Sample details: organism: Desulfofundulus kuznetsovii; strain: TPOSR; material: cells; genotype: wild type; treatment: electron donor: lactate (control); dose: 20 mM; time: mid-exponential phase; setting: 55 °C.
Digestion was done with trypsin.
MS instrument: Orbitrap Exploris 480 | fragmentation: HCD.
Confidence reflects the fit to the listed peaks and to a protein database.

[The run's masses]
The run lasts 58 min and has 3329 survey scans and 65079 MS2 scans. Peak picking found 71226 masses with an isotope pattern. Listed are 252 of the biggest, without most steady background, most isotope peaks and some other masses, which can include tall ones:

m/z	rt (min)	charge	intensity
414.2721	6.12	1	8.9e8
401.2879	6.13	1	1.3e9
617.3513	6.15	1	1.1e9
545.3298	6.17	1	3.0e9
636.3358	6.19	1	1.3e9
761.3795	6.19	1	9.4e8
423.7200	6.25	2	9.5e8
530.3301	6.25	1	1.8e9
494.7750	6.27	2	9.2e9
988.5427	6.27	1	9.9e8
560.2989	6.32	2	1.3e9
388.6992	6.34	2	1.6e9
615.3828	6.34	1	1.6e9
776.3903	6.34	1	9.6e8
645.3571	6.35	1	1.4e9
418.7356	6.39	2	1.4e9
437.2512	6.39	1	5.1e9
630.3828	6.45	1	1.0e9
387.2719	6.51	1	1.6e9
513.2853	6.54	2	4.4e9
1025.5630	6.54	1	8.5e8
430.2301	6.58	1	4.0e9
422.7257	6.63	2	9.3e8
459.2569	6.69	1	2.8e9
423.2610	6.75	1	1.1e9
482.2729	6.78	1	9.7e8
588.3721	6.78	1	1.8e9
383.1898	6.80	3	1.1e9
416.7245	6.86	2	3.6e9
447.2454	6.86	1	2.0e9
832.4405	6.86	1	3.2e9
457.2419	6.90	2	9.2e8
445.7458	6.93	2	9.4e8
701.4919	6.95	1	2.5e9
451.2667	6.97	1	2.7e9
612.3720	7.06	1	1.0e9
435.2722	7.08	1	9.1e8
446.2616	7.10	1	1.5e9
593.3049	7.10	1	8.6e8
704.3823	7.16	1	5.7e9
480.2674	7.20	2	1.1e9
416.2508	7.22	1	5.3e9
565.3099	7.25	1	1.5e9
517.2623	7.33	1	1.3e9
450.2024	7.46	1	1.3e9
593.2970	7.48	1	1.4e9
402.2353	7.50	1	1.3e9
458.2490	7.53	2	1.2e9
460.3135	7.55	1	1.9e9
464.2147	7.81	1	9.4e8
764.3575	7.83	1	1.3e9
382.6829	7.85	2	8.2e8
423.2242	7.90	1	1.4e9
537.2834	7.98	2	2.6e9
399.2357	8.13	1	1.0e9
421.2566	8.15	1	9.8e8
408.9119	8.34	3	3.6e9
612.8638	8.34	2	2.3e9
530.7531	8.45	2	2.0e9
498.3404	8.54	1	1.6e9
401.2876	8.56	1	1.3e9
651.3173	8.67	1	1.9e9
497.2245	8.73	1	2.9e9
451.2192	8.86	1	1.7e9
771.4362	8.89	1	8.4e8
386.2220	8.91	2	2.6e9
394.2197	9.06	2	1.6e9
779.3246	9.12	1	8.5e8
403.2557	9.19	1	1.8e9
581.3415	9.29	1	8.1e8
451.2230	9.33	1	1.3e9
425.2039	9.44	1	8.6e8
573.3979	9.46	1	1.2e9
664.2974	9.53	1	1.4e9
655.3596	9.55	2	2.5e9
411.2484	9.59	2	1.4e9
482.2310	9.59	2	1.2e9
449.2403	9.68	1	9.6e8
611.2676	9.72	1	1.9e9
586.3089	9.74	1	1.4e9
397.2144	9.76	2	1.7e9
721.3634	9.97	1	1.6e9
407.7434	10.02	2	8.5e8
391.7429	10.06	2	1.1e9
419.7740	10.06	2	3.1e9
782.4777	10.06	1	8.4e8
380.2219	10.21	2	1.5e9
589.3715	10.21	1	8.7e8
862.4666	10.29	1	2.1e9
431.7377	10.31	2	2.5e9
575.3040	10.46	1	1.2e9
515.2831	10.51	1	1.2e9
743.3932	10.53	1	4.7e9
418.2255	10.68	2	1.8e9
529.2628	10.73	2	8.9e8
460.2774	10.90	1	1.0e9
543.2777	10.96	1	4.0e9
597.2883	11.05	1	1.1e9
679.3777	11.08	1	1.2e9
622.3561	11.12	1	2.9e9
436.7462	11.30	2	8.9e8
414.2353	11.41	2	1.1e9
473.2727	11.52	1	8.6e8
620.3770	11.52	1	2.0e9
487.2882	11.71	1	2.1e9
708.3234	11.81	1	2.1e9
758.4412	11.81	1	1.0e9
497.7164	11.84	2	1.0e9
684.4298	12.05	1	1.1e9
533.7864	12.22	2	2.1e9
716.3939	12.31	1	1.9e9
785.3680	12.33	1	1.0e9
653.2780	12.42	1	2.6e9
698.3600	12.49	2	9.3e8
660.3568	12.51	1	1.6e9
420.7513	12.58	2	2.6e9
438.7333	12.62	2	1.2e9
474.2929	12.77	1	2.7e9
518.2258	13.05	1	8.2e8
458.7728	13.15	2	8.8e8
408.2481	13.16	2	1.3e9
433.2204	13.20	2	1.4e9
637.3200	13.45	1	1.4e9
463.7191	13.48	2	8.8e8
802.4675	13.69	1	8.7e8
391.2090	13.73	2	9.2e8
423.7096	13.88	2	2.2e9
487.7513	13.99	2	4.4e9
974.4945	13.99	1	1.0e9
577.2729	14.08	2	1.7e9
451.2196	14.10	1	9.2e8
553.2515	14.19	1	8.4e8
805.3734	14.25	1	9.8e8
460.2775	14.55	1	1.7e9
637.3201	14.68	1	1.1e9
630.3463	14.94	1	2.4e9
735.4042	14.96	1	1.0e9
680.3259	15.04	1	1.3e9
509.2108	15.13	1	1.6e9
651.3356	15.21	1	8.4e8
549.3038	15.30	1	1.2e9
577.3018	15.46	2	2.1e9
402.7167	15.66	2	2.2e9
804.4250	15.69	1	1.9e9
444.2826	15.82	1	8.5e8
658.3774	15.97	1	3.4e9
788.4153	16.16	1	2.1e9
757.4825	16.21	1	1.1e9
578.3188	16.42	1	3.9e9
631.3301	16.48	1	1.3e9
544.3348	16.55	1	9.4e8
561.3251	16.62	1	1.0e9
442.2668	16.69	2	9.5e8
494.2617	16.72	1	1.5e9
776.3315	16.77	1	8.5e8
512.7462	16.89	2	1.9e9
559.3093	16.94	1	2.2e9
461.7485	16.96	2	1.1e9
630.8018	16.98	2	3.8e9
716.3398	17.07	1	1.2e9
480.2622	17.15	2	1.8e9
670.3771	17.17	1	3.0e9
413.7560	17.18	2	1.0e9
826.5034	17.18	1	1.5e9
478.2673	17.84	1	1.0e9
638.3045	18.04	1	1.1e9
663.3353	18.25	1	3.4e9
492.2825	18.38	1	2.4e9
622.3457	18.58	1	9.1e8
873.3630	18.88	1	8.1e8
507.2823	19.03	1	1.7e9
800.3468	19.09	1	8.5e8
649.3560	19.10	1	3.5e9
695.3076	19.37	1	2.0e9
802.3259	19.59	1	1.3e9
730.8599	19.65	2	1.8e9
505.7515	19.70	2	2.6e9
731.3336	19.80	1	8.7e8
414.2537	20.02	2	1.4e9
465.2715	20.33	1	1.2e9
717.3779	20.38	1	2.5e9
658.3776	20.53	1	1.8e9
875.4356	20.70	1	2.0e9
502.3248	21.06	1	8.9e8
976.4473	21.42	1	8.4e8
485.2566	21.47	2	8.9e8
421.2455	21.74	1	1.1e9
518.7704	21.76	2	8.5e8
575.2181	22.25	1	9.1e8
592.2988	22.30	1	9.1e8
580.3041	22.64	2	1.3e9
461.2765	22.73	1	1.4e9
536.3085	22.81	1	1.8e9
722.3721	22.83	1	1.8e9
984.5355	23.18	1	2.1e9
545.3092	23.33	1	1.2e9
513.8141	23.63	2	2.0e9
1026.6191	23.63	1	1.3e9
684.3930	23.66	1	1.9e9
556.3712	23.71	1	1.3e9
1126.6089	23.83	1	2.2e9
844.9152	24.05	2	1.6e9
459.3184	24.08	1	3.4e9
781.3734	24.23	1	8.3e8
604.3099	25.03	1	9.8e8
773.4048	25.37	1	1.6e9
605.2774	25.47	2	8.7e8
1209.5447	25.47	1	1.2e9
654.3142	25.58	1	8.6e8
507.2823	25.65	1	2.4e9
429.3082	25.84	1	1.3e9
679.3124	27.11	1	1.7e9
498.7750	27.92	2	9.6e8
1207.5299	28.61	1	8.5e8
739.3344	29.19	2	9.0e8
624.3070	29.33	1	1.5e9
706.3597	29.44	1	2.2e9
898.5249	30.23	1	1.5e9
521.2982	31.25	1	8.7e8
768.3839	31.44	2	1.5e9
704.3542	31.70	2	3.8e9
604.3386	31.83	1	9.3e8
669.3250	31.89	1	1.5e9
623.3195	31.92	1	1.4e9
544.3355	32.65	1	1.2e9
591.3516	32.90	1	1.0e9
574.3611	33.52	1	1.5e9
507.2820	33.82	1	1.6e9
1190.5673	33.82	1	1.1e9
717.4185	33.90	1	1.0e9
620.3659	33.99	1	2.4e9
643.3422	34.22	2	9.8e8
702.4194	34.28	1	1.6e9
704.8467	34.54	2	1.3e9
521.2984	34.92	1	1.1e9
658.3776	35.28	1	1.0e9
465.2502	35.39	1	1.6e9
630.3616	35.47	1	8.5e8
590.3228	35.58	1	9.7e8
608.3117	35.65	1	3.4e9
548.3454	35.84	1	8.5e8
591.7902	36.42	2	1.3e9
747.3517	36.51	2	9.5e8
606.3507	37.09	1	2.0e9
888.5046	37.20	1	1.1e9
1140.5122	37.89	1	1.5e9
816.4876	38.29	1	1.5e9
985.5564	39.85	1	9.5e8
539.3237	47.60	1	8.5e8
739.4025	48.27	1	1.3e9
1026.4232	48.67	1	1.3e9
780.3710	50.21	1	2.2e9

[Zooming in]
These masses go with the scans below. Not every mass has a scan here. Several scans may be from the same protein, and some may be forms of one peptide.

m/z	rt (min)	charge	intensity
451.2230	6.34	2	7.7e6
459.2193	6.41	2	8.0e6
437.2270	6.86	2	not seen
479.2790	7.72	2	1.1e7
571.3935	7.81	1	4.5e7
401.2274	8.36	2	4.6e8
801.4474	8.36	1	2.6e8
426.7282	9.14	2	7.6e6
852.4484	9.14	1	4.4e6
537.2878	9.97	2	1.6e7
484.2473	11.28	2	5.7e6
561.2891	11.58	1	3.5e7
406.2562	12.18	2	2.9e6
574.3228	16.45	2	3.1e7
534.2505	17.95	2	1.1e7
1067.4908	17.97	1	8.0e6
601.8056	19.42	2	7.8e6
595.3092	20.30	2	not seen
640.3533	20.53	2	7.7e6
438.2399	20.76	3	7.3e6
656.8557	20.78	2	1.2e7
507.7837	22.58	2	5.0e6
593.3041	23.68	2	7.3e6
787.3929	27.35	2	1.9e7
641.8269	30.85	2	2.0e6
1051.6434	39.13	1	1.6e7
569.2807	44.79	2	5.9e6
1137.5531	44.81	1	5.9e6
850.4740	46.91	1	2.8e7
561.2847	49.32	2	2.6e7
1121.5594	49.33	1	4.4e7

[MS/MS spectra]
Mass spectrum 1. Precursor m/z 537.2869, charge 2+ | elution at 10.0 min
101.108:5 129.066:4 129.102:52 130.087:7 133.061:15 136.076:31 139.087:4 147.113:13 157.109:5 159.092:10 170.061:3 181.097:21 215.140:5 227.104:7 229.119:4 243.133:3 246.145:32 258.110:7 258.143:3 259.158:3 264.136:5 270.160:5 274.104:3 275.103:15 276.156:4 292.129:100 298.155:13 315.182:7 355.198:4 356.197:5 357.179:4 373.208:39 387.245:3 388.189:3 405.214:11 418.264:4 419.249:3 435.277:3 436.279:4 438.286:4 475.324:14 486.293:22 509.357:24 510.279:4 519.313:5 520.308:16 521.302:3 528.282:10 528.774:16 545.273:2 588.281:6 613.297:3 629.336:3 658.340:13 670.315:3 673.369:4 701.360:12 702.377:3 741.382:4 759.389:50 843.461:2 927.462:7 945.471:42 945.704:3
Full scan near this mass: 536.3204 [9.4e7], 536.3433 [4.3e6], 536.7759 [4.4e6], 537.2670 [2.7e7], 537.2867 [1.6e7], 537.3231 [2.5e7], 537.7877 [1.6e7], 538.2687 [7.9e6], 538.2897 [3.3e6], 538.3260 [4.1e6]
Sequences that fit:
#1 KWTGDLPEK: 99%
From: Isoleucine--tRNA ligase (ileS, A0A1M6CHS0, Desulfofundulus thermosubterraneus)
Peak identities: 101.108 a1, 129.102 y1-H2O, 130.087 y1-NH3, 147.113 y1, 159.092 W immonium, 258.143 y2-H2O, 274.104 internal-TGD, 276.156 y2, 298.155 b2-NH3, 315.182 b2, 355.198 y3-H2O, 373.208 y3, 486.293 y4, 528.282 parent-H2O++, 528.774 parent-NH3++, 588.281 b5, 658.340 y6, 673.369 a6, 701.360 b6, 741.382 y7-H2O, 759.389 y7, 927.462 b8, 945.471 y8

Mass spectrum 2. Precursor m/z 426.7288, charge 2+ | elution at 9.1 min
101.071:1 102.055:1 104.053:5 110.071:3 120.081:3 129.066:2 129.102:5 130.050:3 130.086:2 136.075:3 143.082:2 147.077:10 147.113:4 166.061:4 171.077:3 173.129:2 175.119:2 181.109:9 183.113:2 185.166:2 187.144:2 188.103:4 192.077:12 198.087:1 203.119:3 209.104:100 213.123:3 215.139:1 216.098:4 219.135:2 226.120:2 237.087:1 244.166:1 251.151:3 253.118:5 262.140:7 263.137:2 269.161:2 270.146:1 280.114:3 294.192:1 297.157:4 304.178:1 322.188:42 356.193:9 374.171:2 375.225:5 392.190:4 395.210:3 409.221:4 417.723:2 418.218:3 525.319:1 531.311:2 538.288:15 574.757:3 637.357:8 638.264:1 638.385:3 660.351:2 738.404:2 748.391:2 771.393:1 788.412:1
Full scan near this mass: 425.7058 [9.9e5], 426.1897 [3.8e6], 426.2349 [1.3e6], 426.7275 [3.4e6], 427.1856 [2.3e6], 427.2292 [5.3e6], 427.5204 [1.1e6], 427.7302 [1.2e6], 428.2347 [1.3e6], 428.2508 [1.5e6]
Sequences that fit:
#1 NTVYLDK: 99%
From: Small ribosomal subunit protein uS8 (rpsH, A0A1M4YYY9, Desulfofundulus australicus)
Peak identities: 129.102 y1-H2O, 130.086 y1-NH3, 136.075 Y immonium, 147.113 y1, 188.103 a2, 198.087 b2-H2O, 216.098 b2, 262.140 y2, 297.157 b3-H2O, 375.225 y3, 417.723 parent-H2O++, 418.218 parent-NH3++, 538.288 y4, 637.357 y5, 738.404 y6

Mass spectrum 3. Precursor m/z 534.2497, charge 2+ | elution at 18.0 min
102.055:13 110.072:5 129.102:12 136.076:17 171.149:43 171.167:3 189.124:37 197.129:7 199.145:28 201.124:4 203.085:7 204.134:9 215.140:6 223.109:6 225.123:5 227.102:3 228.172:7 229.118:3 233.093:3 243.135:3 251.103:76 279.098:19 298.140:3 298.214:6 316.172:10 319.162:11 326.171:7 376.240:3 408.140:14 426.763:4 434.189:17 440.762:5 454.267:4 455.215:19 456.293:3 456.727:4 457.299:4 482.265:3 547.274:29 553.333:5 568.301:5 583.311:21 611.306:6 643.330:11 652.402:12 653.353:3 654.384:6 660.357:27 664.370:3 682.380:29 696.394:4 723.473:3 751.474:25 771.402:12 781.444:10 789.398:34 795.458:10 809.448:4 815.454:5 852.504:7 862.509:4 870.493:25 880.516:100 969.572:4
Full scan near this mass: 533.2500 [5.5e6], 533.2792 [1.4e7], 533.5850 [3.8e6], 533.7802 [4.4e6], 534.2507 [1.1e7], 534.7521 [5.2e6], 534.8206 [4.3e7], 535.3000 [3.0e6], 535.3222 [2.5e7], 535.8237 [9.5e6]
Sequences that fit:
#1 DYEIIDDGK: 95%
From: Small ribosomal subunit protein uS8 (rpsH, A0A1M4YYY9, Desulfofundulus australicus)
Peak identities: 102.055 E immonium, 129.102 y1-H2O, 136.076 Y immonium, 204.134 y2, 251.103 a2, 279.098 b2, 319.162 y3, 408.140 b3, 434.189 y4, 547.274 y5, 643.330 y6-NH3, 660.357 y6, 789.398 y7

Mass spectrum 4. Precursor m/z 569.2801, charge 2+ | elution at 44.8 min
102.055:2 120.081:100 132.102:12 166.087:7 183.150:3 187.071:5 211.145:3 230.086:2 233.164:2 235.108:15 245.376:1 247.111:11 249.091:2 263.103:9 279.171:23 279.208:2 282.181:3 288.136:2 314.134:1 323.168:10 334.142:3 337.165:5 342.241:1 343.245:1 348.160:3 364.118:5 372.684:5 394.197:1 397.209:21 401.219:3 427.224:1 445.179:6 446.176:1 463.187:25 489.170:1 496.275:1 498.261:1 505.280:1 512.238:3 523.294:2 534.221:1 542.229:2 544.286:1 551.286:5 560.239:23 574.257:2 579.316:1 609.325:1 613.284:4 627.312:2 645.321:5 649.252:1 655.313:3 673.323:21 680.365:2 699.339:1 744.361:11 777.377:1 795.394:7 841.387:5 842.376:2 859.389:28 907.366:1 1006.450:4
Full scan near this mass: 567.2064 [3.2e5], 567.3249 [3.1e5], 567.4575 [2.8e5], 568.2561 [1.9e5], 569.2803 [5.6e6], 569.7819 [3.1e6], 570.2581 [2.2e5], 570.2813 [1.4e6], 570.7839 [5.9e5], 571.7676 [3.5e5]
Sequences that fit:
#1 VM[Oxidation]TDPIADFL: 99%
From: Small ribosomal subunit protein uS8 (rpsH, A0A1M4YYY9, Desulfofundulus australicus)
Peak identities: 120.081 F immonium, 132.102 y1, 183.150 internal-PI-CO, 187.071 internal-AD, 211.145 internal-PI, 235.108 internal-DF-CO, 247.111 b2, 249.091 internal-M[Oxidation]T, 263.103 internal-DF, 279.171 y2, 282.181 internal-PIA, 314.134 internal-TDP, 334.142 internal-ADF, 348.160 b3, 364.118 internal-M[Oxidation]TD, 394.197 y3, 397.209 internal-DPIA, 445.179 b4-H2O, 463.187 b4, 542.229 b5-H2O, 560.239 b5, 609.325 b6-CH4SO, 655.313 b6-H2O, 673.323 b6, 680.365 b7-CH4SO, 744.361 b7, 795.394 b8-CH4SO, 859.389 b8, 1006.450 b9

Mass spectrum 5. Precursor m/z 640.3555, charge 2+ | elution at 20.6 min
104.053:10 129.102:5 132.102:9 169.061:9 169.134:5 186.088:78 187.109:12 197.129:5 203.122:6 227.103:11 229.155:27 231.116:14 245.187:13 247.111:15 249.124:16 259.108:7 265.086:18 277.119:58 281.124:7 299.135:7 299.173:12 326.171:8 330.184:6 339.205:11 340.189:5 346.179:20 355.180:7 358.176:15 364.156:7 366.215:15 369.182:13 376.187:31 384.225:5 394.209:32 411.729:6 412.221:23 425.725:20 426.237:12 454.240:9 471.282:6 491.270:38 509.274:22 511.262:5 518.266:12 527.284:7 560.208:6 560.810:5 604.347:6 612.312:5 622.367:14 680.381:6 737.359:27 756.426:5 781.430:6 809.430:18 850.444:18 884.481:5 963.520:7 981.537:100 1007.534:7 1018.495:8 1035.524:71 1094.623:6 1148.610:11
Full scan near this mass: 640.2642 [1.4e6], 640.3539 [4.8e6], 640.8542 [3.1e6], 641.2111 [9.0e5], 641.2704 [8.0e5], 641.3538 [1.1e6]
Sequences that fit:
#1 ANLPQREPEIL: 99%
From: Isoleucine--tRNA ligase (ileS, A0A1M6CHS0, Desulfofundulus thermosubterraneus)
Peak identities: 132.102 y1, 169.061 b2-NH3, 186.088 b2, 227.103 internal-EP, 245.187 y2, 299.173 b3, 339.205 internal-LPQ, 340.189 internal-PEI, 471.282 y4, 491.270 y8++, 511.262 internal-PQRE, 518.266 b9++, 680.381 b6, 737.359 internal-PQREPE, 756.426 y6, 781.430 a7, 809.430 b7, 884.481 y7, 963.520 y8-H2O, 981.537 y8, 1007.534 a9, 1018.495 b9-NH3, 1035.524 b9, 1094.623 y9, 1148.610 b10

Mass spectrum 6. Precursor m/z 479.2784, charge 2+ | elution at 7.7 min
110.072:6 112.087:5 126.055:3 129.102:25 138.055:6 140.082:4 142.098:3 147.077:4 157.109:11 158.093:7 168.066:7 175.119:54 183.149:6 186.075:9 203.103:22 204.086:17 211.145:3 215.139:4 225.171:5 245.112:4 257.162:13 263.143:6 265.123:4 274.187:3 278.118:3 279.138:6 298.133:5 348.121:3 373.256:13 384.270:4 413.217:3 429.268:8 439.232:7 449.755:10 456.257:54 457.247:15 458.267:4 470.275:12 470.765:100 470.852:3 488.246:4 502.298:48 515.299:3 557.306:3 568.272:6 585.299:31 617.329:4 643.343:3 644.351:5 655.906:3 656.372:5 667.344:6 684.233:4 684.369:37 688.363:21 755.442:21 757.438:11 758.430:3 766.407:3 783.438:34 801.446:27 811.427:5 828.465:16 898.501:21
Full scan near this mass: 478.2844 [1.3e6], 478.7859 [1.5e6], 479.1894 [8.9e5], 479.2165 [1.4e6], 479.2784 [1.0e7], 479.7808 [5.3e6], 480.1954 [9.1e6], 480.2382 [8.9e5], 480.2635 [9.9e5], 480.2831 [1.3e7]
Sequences that fit:
#1 RIADEVVR: 99%
From: Uncharacterized conserved protein YloU, alkaline shock protein (Asp23) family (SAMN02745219_01777, A0A1M6GLP0, Desulfofundulus thermosubterraneus)
Peak identities: 112.087 R-NH3 immonium, 157.109 y1-H2O, 158.093 y1-NH3, 175.119 y1, 257.162 y2-NH3, 274.187 y2, 373.256 y3, 439.232 b4-NH3, 456.257 b4, 470.275 parent-H2O++, 470.765 parent-NH3++, 502.298 y4, 557.306 a5, 568.272 b5-NH3, 585.299 b5, 617.329 y5, 656.372 a6, 667.344 b6-NH3, 684.369 b6, 688.363 y6, 755.442 a7, 766.407 b7-NH3, 783.438 b7, 801.446 y7

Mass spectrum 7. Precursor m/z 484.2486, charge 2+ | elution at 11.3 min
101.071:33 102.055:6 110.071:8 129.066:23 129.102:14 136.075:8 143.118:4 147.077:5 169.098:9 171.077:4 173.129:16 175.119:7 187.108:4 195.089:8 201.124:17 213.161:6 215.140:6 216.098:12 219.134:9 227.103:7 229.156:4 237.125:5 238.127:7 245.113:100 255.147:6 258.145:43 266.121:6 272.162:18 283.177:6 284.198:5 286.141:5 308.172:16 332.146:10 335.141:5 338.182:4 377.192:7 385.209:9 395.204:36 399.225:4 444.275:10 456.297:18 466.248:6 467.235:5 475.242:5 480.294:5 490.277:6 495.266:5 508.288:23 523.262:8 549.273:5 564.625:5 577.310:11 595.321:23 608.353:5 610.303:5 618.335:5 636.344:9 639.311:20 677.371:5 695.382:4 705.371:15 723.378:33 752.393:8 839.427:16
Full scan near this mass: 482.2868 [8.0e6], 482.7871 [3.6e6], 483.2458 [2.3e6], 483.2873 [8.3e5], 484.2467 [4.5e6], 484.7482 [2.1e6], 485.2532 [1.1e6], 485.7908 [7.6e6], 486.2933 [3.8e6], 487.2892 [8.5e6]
Sequences that fit:
#1 GASIGHISPE: 99%
From: Dihydroxy-acid dehydratase (ilvD, A0A1M6E5L9, Desulfofundulus thermosubterraneus)
Peak identities: 101.071 a2, 102.055 E immonium, 110.071 H immonium, 129.066 b2, 173.129 internal-SI-CO, 195.089 internal-GH, 201.124 internal-SI, 216.098 b3, 227.103 y2-H2O, 245.113 y2, 258.145 internal-SIG, 272.162 internal-ASI, 308.172 internal-IGH, 332.146 y3, 338.182 internal-HIS, 395.204 internal-SIGH, 475.242 parent-H2O++, 495.266 a6, 523.262 b6, 608.353 a7, 618.335 b7-H2O, 636.344 b7, 639.311 y6, 695.382 a8, 705.371 b8-H2O, 723.378 b8, 752.393 y7, 839.427 y8

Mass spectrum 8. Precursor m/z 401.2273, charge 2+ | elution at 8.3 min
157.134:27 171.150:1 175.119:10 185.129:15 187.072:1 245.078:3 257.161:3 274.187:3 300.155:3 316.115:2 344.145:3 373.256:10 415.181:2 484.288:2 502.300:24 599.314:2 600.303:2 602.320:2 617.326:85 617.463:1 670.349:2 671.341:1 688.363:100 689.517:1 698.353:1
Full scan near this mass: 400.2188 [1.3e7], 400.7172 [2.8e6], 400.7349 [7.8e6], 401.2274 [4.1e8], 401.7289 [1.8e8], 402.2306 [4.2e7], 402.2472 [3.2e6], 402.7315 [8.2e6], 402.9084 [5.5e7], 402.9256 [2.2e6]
Relative to scan 6, this peptide measures about 156.10 Da lighter. The peaks in common include scan 6's y1, y2, y3, y4, y5 and y6. Moved by the same mass: scan 6's b4 to 300.155 (b3 here).
Sequences that fit:
#1 IADEVVR: 98%
From: Uncharacterized conserved protein YloU, alkaline shock protein (Asp23) family (SAMN02745219_01777, A0A1M6GLP0, Desulfofundulus thermosubterraneus)
Peak identities: 157.134 a2, 175.119 y1, 185.129 b2, 187.072 internal-AD, 245.078 internal-DE, 257.161 y2-NH3, 274.187 y2, 300.155 b3, 316.115 internal-ADE, 344.145 internal-DEV, 373.256 y3, 415.181 internal-ADEV, 484.288 y4-H2O, 502.300 y4, 599.314 y5-H2O, 600.303 y5-NH3, 617.326 y5, 670.349 y6-H2O, 671.341 y6-NH3, 688.363 y6

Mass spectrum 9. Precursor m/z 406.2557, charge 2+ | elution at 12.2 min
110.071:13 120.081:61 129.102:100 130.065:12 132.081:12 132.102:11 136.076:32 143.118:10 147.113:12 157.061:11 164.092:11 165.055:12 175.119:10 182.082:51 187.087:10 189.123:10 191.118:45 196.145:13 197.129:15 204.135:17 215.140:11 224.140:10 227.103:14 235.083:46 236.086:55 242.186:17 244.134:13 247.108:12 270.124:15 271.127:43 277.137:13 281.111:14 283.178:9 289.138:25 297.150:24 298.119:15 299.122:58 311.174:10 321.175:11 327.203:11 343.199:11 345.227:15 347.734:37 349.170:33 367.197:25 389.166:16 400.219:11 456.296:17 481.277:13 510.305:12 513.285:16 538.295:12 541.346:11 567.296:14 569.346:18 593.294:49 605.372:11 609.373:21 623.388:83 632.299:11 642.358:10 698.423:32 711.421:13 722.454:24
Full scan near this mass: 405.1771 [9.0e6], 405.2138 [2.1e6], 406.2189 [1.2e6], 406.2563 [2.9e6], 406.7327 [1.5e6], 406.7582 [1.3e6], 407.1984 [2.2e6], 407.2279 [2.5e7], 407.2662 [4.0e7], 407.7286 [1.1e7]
Sequences that fit: unassigned

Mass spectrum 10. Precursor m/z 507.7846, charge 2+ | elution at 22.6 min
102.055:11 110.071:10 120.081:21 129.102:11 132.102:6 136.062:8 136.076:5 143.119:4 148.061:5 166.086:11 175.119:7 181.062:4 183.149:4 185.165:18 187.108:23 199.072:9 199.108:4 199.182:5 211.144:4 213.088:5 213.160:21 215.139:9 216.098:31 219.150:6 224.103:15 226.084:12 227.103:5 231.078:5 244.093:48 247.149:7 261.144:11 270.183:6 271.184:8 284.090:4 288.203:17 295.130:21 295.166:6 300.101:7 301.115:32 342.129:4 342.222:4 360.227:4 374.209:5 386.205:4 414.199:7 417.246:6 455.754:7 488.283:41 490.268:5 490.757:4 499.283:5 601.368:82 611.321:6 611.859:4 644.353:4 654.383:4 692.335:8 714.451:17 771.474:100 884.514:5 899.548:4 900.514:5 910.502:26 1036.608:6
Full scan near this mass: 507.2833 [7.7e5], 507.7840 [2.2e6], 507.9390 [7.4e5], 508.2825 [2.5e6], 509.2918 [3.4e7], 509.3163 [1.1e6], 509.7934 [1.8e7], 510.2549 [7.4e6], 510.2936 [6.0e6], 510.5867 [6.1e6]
Sequences that fit:
#1 NEGIIAELR: 99%
From: Isoleucine--tRNA ligase (ileS, A0A1M6CHS0, Desulfofundulus thermosubterraneus)
Peak identities: 102.055 E immonium, 175.119 y1, 216.098 a2, 226.084 b2-H2O, 244.093 b2, 284.090 b3-NH3, 288.203 y2, 301.115 b3, 386.205 a4, 414.199 b4, 417.246 y3, 488.283 y4, 601.368 y5, 714.451 y6, 771.474 y7, 900.514 y8

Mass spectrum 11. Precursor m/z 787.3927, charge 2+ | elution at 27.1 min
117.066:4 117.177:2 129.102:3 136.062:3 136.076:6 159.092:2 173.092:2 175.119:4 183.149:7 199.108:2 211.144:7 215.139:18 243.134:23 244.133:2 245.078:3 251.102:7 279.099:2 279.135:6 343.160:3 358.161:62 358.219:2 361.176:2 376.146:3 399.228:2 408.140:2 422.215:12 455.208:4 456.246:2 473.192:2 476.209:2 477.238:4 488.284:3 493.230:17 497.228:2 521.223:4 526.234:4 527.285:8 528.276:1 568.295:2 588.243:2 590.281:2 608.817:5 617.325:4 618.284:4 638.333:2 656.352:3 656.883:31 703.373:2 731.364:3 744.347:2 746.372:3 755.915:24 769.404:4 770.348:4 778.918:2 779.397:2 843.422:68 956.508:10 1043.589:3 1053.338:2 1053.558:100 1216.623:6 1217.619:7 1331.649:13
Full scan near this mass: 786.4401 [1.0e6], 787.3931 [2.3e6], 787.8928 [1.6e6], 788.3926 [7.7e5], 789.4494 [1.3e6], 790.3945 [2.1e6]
Sequences that fit:
#1 LEDYPLPEEELAR: 99%
From: Tryptophan synthase beta chain (trpB, A0A1M6HEH4, Desulfofundulus thermosubterraneus)
Peak identities: 136.076 Y immonium, 175.119 y1, 183.149 internal-PL-CO, 211.144 internal-PL, 215.139 a2, 243.134 b2, 245.078 internal-ED, 251.102 internal-DY-CO, 279.099 internal-DY, 358.161 b3, 408.140 internal-EDY, 422.215 y7++, 488.284 y4, 493.230 a4, 521.223 b4, 527.285 y9++, 590.281 a5, 608.817 y10++, 617.325 y5, 618.284 b5, 731.364 b6, 746.372 y6, 843.422 y7, 956.508 y8, 1053.558 y9, 1216.623 y10, 1217.619 y10 13C, 1331.649 y11

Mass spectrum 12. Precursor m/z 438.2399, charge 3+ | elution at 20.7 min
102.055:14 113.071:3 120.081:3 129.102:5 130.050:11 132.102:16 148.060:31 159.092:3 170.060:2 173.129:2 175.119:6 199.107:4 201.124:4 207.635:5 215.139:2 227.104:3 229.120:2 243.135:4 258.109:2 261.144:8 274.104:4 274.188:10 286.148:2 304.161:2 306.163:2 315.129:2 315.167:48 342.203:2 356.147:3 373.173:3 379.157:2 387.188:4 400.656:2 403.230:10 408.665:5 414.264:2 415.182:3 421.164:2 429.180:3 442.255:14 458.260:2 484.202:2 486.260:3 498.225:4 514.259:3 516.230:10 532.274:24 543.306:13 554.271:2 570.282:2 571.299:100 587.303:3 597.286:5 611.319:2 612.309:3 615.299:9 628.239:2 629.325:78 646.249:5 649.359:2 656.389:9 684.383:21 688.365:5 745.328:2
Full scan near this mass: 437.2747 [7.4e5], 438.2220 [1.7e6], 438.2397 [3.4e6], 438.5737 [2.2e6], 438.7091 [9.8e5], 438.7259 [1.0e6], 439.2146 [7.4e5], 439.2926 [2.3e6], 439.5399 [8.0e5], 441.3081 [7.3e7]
Sequences that fit:
#1 RWVEIPEEVR: 99%
From: Tryptophan synthase beta chain (trpB, A0A1M6HEH4, Desulfofundulus thermosubterraneus)
Peak identities: 102.055 E immonium, 159.092 W immonium, 175.119 y1, 199.107 internal-PE-CO, 201.124 internal-VE-CO, 215.139 internal-EI-CO, 227.104 internal-PE, 229.120 internal-VE, 243.135 internal-EI, 274.188 y2, 306.163 y5-H2O++, 315.167 y5++, 342.203 internal-VEI, 356.147 internal-PEE, 403.230 y3, 414.264 a3, 442.255 b3, 514.259 y4-H2O, 532.274 y4, 543.306 a4, 554.271 b4-NH3, 571.299 b4, 611.319 y5-H2O, 629.325 y5, 656.389 a5, 684.383 b5

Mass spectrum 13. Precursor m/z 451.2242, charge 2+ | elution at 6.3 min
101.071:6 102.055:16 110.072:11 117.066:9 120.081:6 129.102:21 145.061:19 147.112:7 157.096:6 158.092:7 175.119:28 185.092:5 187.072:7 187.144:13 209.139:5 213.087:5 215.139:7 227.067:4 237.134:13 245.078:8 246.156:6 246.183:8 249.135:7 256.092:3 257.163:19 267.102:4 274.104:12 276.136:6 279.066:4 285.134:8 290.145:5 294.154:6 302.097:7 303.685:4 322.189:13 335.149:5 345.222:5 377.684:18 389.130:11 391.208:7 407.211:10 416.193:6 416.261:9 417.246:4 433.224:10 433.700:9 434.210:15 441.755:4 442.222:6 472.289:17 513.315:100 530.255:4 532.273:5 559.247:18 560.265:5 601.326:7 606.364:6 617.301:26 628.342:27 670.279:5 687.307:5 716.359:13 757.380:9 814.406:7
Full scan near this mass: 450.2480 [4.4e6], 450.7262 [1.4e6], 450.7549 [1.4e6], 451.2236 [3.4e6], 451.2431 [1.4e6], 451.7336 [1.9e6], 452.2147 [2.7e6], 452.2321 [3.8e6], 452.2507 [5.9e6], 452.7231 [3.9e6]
Sequences that fit:
#1 SGEDPAVAR: 99%
From: Glycine--tRNA ligase beta subunit (glyS, A0A1M6A5V4, Desulfofundulus thermosubterraneus)
Peak identities: 102.055 E immonium, 117.066 a2, 145.061 b2, 158.092 y1-NH3, 175.119 y1, 185.092 internal-DP-CO, 187.072 internal-GE, 213.087 internal-DP, 227.067 internal-ED-H2O, 245.078 internal-ED, 246.156 y2, 256.092 b3-H2O, 257.163 y5++, 274.104 b3, 302.097 internal-GED, 345.222 y3, 389.130 b4, 416.261 y4, 442.222 parent-H2O++, 513.315 y5, 628.342 y6, 757.380 y7, 814.406 y8

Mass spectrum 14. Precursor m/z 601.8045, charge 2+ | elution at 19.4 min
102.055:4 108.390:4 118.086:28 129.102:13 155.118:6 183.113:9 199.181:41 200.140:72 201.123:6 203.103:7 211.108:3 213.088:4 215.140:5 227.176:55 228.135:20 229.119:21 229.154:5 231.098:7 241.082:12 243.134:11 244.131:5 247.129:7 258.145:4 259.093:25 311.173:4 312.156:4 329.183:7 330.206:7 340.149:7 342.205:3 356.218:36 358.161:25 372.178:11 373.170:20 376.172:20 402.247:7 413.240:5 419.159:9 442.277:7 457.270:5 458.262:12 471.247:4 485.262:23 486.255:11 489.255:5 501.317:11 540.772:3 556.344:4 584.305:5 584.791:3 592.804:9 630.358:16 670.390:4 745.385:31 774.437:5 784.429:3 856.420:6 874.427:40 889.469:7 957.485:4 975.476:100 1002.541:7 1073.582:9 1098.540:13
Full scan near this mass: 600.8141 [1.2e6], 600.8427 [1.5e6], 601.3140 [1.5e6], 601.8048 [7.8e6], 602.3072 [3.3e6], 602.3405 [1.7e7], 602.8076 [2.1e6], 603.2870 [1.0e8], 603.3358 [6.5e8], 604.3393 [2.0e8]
Sequences that fit:
#1 NLTEDEVNRL: 99%
From: Small ribosomal subunit protein uS13 (rpsM, A0A1M6GA40, Desulfofundulus thermosubterraneus)
Peak identities: 102.055 E immonium, 200.140 a2, 211.108 b2-NH3, 228.135 b2, 311.173 b3-H2O, 312.156 b3-NH3, 329.183 b3, 402.247 y3, 501.317 y4, 592.804 parent-H2O++, 630.358 y5, 745.385 y6, 856.420 y7-H2O, 874.427 y7, 975.476 y8

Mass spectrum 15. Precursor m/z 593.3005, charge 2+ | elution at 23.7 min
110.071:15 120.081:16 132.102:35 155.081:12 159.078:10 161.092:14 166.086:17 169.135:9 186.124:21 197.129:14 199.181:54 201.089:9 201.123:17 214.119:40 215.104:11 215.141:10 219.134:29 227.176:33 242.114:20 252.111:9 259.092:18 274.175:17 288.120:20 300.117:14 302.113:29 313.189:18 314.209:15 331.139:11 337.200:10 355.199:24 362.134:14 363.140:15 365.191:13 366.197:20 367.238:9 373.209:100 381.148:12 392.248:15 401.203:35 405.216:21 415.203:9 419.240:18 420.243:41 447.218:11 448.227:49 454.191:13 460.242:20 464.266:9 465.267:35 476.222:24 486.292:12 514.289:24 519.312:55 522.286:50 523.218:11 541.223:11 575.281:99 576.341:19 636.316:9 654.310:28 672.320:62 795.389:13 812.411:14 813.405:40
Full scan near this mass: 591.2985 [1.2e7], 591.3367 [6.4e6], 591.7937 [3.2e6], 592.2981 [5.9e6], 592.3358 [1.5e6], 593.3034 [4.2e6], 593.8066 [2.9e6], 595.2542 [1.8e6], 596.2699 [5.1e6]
Sequences that fit:
#1 ILSAEPDSPGSL: 90%
From: Tryptophan synthase beta chain (trpB, A0A1M6HEH4, Desulfofundulus thermosubterraneus)
Peak identities: 132.102 y1, 199.181 a2, 201.123 y2-H2O, 219.134 y2, 227.176 b2, 242.114 internal-SPG, 288.120 internal-SAE, 300.117 internal-PDS, 314.209 b3, 355.199 y4-H2O, 367.238 b4-H2O, 373.209 y4, 401.203 internal-LSAE, 454.191 internal-PDSPG, 460.242 y5, 486.292 a5, 514.289 b5, 541.223 internal-PDSPGS, 654.310 y7-H2O, 672.320 y7, 795.389 b8-H2O, 813.405 b8

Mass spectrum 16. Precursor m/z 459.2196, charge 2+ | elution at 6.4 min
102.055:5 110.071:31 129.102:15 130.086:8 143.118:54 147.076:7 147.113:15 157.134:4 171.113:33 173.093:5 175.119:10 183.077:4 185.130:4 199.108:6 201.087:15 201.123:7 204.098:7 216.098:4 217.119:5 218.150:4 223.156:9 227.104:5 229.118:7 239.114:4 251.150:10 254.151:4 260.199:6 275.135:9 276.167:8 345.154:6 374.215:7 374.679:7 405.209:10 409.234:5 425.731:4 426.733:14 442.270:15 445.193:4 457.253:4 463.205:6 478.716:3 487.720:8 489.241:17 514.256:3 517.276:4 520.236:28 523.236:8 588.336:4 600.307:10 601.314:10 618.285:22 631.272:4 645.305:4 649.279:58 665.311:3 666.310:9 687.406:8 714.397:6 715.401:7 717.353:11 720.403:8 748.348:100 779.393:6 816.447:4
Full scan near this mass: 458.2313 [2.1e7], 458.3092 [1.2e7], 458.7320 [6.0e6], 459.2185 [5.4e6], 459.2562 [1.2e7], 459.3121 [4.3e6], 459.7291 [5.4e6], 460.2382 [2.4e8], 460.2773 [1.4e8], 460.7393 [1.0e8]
Sequences that fit:
#1 EAVEDAAGR: 85%
From: Tryptophan synthase beta chain (trpB, A0A1M6HEH4, Desulfofundulus thermosubterraneus)
Peak identities: 102.055 a1, 173.093 a2, 175.119 y1, 183.077 b2-H2O, 201.087 b2, 374.215 y4, 489.241 y5, 618.285 y6, 717.353 y7

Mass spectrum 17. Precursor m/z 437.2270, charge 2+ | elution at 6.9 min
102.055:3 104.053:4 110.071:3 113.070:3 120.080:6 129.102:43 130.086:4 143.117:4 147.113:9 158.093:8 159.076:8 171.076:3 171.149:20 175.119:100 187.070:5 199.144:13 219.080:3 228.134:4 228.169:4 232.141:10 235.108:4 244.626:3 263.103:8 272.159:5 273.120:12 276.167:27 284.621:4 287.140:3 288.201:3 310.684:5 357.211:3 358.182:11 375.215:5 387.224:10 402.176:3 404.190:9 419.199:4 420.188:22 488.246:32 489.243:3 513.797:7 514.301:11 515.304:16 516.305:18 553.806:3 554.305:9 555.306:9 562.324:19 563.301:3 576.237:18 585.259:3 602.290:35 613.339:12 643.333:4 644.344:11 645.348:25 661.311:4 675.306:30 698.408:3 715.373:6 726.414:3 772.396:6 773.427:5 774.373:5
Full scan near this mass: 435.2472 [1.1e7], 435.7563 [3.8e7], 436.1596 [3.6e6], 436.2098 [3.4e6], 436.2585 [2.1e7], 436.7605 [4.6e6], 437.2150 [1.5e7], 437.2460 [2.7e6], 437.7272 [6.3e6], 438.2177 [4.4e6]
Sequences that fit:
#1 TGINPDTR: 99%
From: Small ribosomal subunit protein uS13 (rpsM, A0A1M6GA40, Desulfofundulus thermosubterraneus)
Peak identities: 158.093 y1-NH3, 159.076 b2, 175.119 y1, 244.626 y4++, 272.159 b3, 276.167 y2, 488.246 y4, 585.259 y5-NH3, 602.290 y5, 715.373 y6, 772.396 y7

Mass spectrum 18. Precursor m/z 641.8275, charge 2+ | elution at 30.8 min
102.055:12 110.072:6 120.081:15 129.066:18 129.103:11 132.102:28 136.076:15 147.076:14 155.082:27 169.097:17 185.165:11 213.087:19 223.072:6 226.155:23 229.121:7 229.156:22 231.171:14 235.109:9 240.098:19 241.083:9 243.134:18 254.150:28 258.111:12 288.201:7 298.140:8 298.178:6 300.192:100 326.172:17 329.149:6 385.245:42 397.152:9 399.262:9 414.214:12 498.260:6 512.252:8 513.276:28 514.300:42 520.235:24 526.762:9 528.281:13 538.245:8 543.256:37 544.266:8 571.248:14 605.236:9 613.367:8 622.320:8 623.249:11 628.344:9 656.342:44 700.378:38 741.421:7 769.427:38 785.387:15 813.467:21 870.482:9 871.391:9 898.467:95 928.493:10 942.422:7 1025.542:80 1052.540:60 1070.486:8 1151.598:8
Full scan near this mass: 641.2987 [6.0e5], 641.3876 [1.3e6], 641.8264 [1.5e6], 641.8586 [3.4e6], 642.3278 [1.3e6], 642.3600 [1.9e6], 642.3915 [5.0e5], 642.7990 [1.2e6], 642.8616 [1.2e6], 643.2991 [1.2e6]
Sequences that fit:
#1 EQPDIWPELR: 99%
From: Isoleucine--tRNA ligase (ileS, A0A1M6CHS0, Desulfofundulus thermosubterraneus)
Peak identities: 102.055 a1, 240.098 b2-H2O, 241.083 b2-NH3, 258.111 b2, 288.201 y2, 326.172 internal-PDI, 512.252 internal-PDIW, 513.276 y8++, 514.300 y4, 700.378 y5, 813.467 y6, 928.493 y7, 1025.542 y8

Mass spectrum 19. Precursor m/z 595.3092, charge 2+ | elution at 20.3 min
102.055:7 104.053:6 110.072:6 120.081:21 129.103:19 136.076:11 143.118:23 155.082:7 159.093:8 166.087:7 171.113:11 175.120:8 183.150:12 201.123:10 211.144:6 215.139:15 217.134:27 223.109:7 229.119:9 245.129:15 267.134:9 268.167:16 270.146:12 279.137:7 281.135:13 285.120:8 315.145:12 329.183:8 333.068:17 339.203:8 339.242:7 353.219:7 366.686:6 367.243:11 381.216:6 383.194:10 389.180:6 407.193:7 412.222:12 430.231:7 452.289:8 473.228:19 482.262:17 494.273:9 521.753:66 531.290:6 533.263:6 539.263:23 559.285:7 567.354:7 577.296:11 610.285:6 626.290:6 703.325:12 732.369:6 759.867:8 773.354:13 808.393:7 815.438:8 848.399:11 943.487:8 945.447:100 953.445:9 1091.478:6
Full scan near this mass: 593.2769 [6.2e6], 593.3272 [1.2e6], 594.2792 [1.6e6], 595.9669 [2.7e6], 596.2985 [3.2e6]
Sequences that fit: unknown

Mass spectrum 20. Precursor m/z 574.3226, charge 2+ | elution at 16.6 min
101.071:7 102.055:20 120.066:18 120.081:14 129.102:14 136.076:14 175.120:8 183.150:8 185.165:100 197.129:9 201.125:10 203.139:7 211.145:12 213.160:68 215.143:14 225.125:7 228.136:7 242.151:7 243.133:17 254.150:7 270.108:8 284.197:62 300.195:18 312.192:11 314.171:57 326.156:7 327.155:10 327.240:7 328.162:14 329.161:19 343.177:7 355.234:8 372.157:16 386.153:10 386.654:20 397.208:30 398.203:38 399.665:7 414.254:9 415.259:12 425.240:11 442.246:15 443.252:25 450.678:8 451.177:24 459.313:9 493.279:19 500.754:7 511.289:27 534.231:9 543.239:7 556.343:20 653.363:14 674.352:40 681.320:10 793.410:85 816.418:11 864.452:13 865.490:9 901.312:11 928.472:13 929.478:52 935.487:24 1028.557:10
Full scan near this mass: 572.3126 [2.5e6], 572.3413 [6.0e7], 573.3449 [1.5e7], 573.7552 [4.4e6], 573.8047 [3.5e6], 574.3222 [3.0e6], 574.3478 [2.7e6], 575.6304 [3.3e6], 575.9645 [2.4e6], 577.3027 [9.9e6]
Sequences that fit:
#1 LVAAPGDKLYT: 90%
From: Glycine--tRNA ligase beta subunit (glyS, A0A1M6A5V4, Desulfofundulus thermosubterraneus)
Peak identities: 102.055 y1-H2O, 120.066 y1, 136.076 Y immonium, 185.165 a2, 213.160 b2, 242.151 internal-VAA, 270.108 internal-PGD, 284.197 b3, 327.240 a4, 355.234 b4, 397.208 y7++, 398.203 internal-PGDK, 511.289 internal-PGDKL, 674.352 internal-PGDKLY, 793.410 y7, 864.452 y8, 935.487 y9

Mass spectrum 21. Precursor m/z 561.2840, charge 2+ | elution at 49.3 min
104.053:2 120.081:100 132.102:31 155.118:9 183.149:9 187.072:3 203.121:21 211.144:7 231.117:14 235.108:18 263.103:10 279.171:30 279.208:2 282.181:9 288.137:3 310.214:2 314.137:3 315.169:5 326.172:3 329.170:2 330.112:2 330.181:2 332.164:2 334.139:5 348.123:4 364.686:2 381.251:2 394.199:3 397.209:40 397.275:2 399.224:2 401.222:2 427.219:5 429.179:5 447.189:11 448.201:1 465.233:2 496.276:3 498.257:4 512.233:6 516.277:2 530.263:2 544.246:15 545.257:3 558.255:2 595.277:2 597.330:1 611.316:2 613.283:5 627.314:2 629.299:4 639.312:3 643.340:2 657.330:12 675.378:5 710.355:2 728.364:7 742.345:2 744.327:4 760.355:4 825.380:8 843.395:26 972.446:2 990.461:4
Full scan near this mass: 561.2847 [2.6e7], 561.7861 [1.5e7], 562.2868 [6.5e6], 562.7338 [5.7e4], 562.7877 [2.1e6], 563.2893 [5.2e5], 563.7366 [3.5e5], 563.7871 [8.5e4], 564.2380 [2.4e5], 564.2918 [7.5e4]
Against scan 4, the neutral mass is about 15.99 Da lighter. Shared peaks include that scan's y1, y2 and y3. Moved by the same mass: that scan's b2 to 231.117, b3 to 332.164, b4 to 447.189, b5 to 544.246, b6 to 657.330.
Sequences that fit:
#1 VMTDPIADFL: 99%
From: Small ribosomal subunit protein uS8 (rpsH, A0A1M4YYY9, Desulfofundulus australicus)
Peak identities: 104.053 M immonium, 120.081 F immonium, 132.102 y1, 183.149 internal-PI-CO, 187.072 internal-AD, 203.121 a2, 211.144 internal-PI, 231.117 b2, 235.108 internal-DF-CO, 263.103 internal-DF, 279.171 y2, 282.181 internal-PIA, 314.137 internal-TDP, 326.172 internal-DPI, 330.112 internal-MTD-H2O, 332.164 b3, 334.139 internal-ADF, 348.123 internal-MTD, 394.199 y3, 397.209 internal-DPIA, 427.219 internal-TDPI, 429.179 b4-H2O, 447.189 b4, 465.233 y4, 544.246 b5, 639.312 b6-H2O, 657.330 b6, 675.378 y6, 710.355 b7-H2O, 728.364 b7, 825.380 b8-H2O, 843.395 b8, 972.446 b9-H2O, 990.461 b9

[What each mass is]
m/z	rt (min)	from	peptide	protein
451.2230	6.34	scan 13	SGEDPAVAR	glyS
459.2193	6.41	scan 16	EAVEDAAGR	trpB
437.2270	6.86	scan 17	TGINPDTR	rpsM
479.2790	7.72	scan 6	RIADEVVR	Uncharacterized conserved protein YloU, alkaline shock protein (Asp23) family (A0A1M6GLP0)
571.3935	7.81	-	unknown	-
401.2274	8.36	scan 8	IADEVVR	Uncharacterized conserved protein YloU, alkaline shock protein (Asp23) family (A0A1M6GLP0)
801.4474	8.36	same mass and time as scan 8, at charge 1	IADEVVR	Uncharacterized conserved protein YloU, alkaline shock protein (Asp23) family (A0A1M6GLP0)
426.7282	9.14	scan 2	NTVYLDK	rpsH
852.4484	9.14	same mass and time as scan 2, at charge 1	NTVYLDK	rpsH
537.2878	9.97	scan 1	KWTGDLPEK	ileS
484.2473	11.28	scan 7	GASIGHISPE	ilvD
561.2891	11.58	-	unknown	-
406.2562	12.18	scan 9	unknown	-
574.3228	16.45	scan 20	LVAAPGDKLYT	glyS
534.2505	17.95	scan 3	DYEIIDDGK	rpsH
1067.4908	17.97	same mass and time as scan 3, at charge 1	DYEIIDDGK	rpsH
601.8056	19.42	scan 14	NLTEDEVNRL	rpsM
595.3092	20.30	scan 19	unknown	-
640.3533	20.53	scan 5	ANLPQREPEIL	ileS
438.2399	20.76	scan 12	RWVEIPEEVR	trpB
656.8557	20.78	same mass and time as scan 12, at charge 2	RWVEIPEEVR	trpB
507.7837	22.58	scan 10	NEGIIAELR	ileS
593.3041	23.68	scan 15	ILSAEPDSPGSL	trpB
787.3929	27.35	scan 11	LEDYPLPEEELAR	trpB
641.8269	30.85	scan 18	EQPDIWPELR	ileS
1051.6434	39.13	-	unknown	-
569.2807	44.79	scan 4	VM[Oxidation]TDPIADFL	rpsH
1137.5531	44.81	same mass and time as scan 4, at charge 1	VM[Oxidation]TDPIADFL	rpsH
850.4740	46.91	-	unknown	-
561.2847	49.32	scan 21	VMTDPIADFL	rpsH
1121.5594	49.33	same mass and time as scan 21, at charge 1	VMTDPIADFL	rpsH

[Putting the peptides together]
- Scans 1, 5, 10 and 18: 4 peptides of Isoleucine--tRNA ligase (ileS, A0A1M6CHS0, Desulfofundulus thermosubterraneus). These scans cover residues 18-28, 370-378, 540-549 and 866-874 of its 931 residues.
- Scans 2, 3, 4 and 21: 3 peptides of Small ribosomal subunit protein uS8 (rpsH, A0A1M4YYY9, Desulfofundulus australicus). These scans cover residues 2-11, 18-24 and 48-56 of its 132 residues.
- Scans 6 and 8: 2 peptides of Uncharacterized conserved protein YloU, alkaline shock protein (Asp23) family (SAMN02745219_01777, A0A1M6GLP0, Desulfofundulus thermosubterraneus). These scans cover residues 27-34 of its 141 residues.
- Scans 11, 12, 15 and 16: 4 peptides of Tryptophan synthase beta chain (trpB, A0A1M6HEH4, Desulfofundulus thermosubterraneus). These scans cover residues 62-71, 195-206, 212-220 and 431-443 of its 454 residues.
- Scans 13 and 20: 2 peptides of Glycine--tRNA ligase beta subunit (glyS, A0A1M6A5V4, Desulfofundulus thermosubterraneus). These scans cover residues 422-430 and 691-701 of its 701 residues.
- Scans 14 and 17: 2 peptides of Small ribosomal subunit protein uS13 (rpsM, A0A1M6GA40, Desulfofundulus thermosubterraneus). These scans cover residues 37-44 and 47-56 of its 123 residues.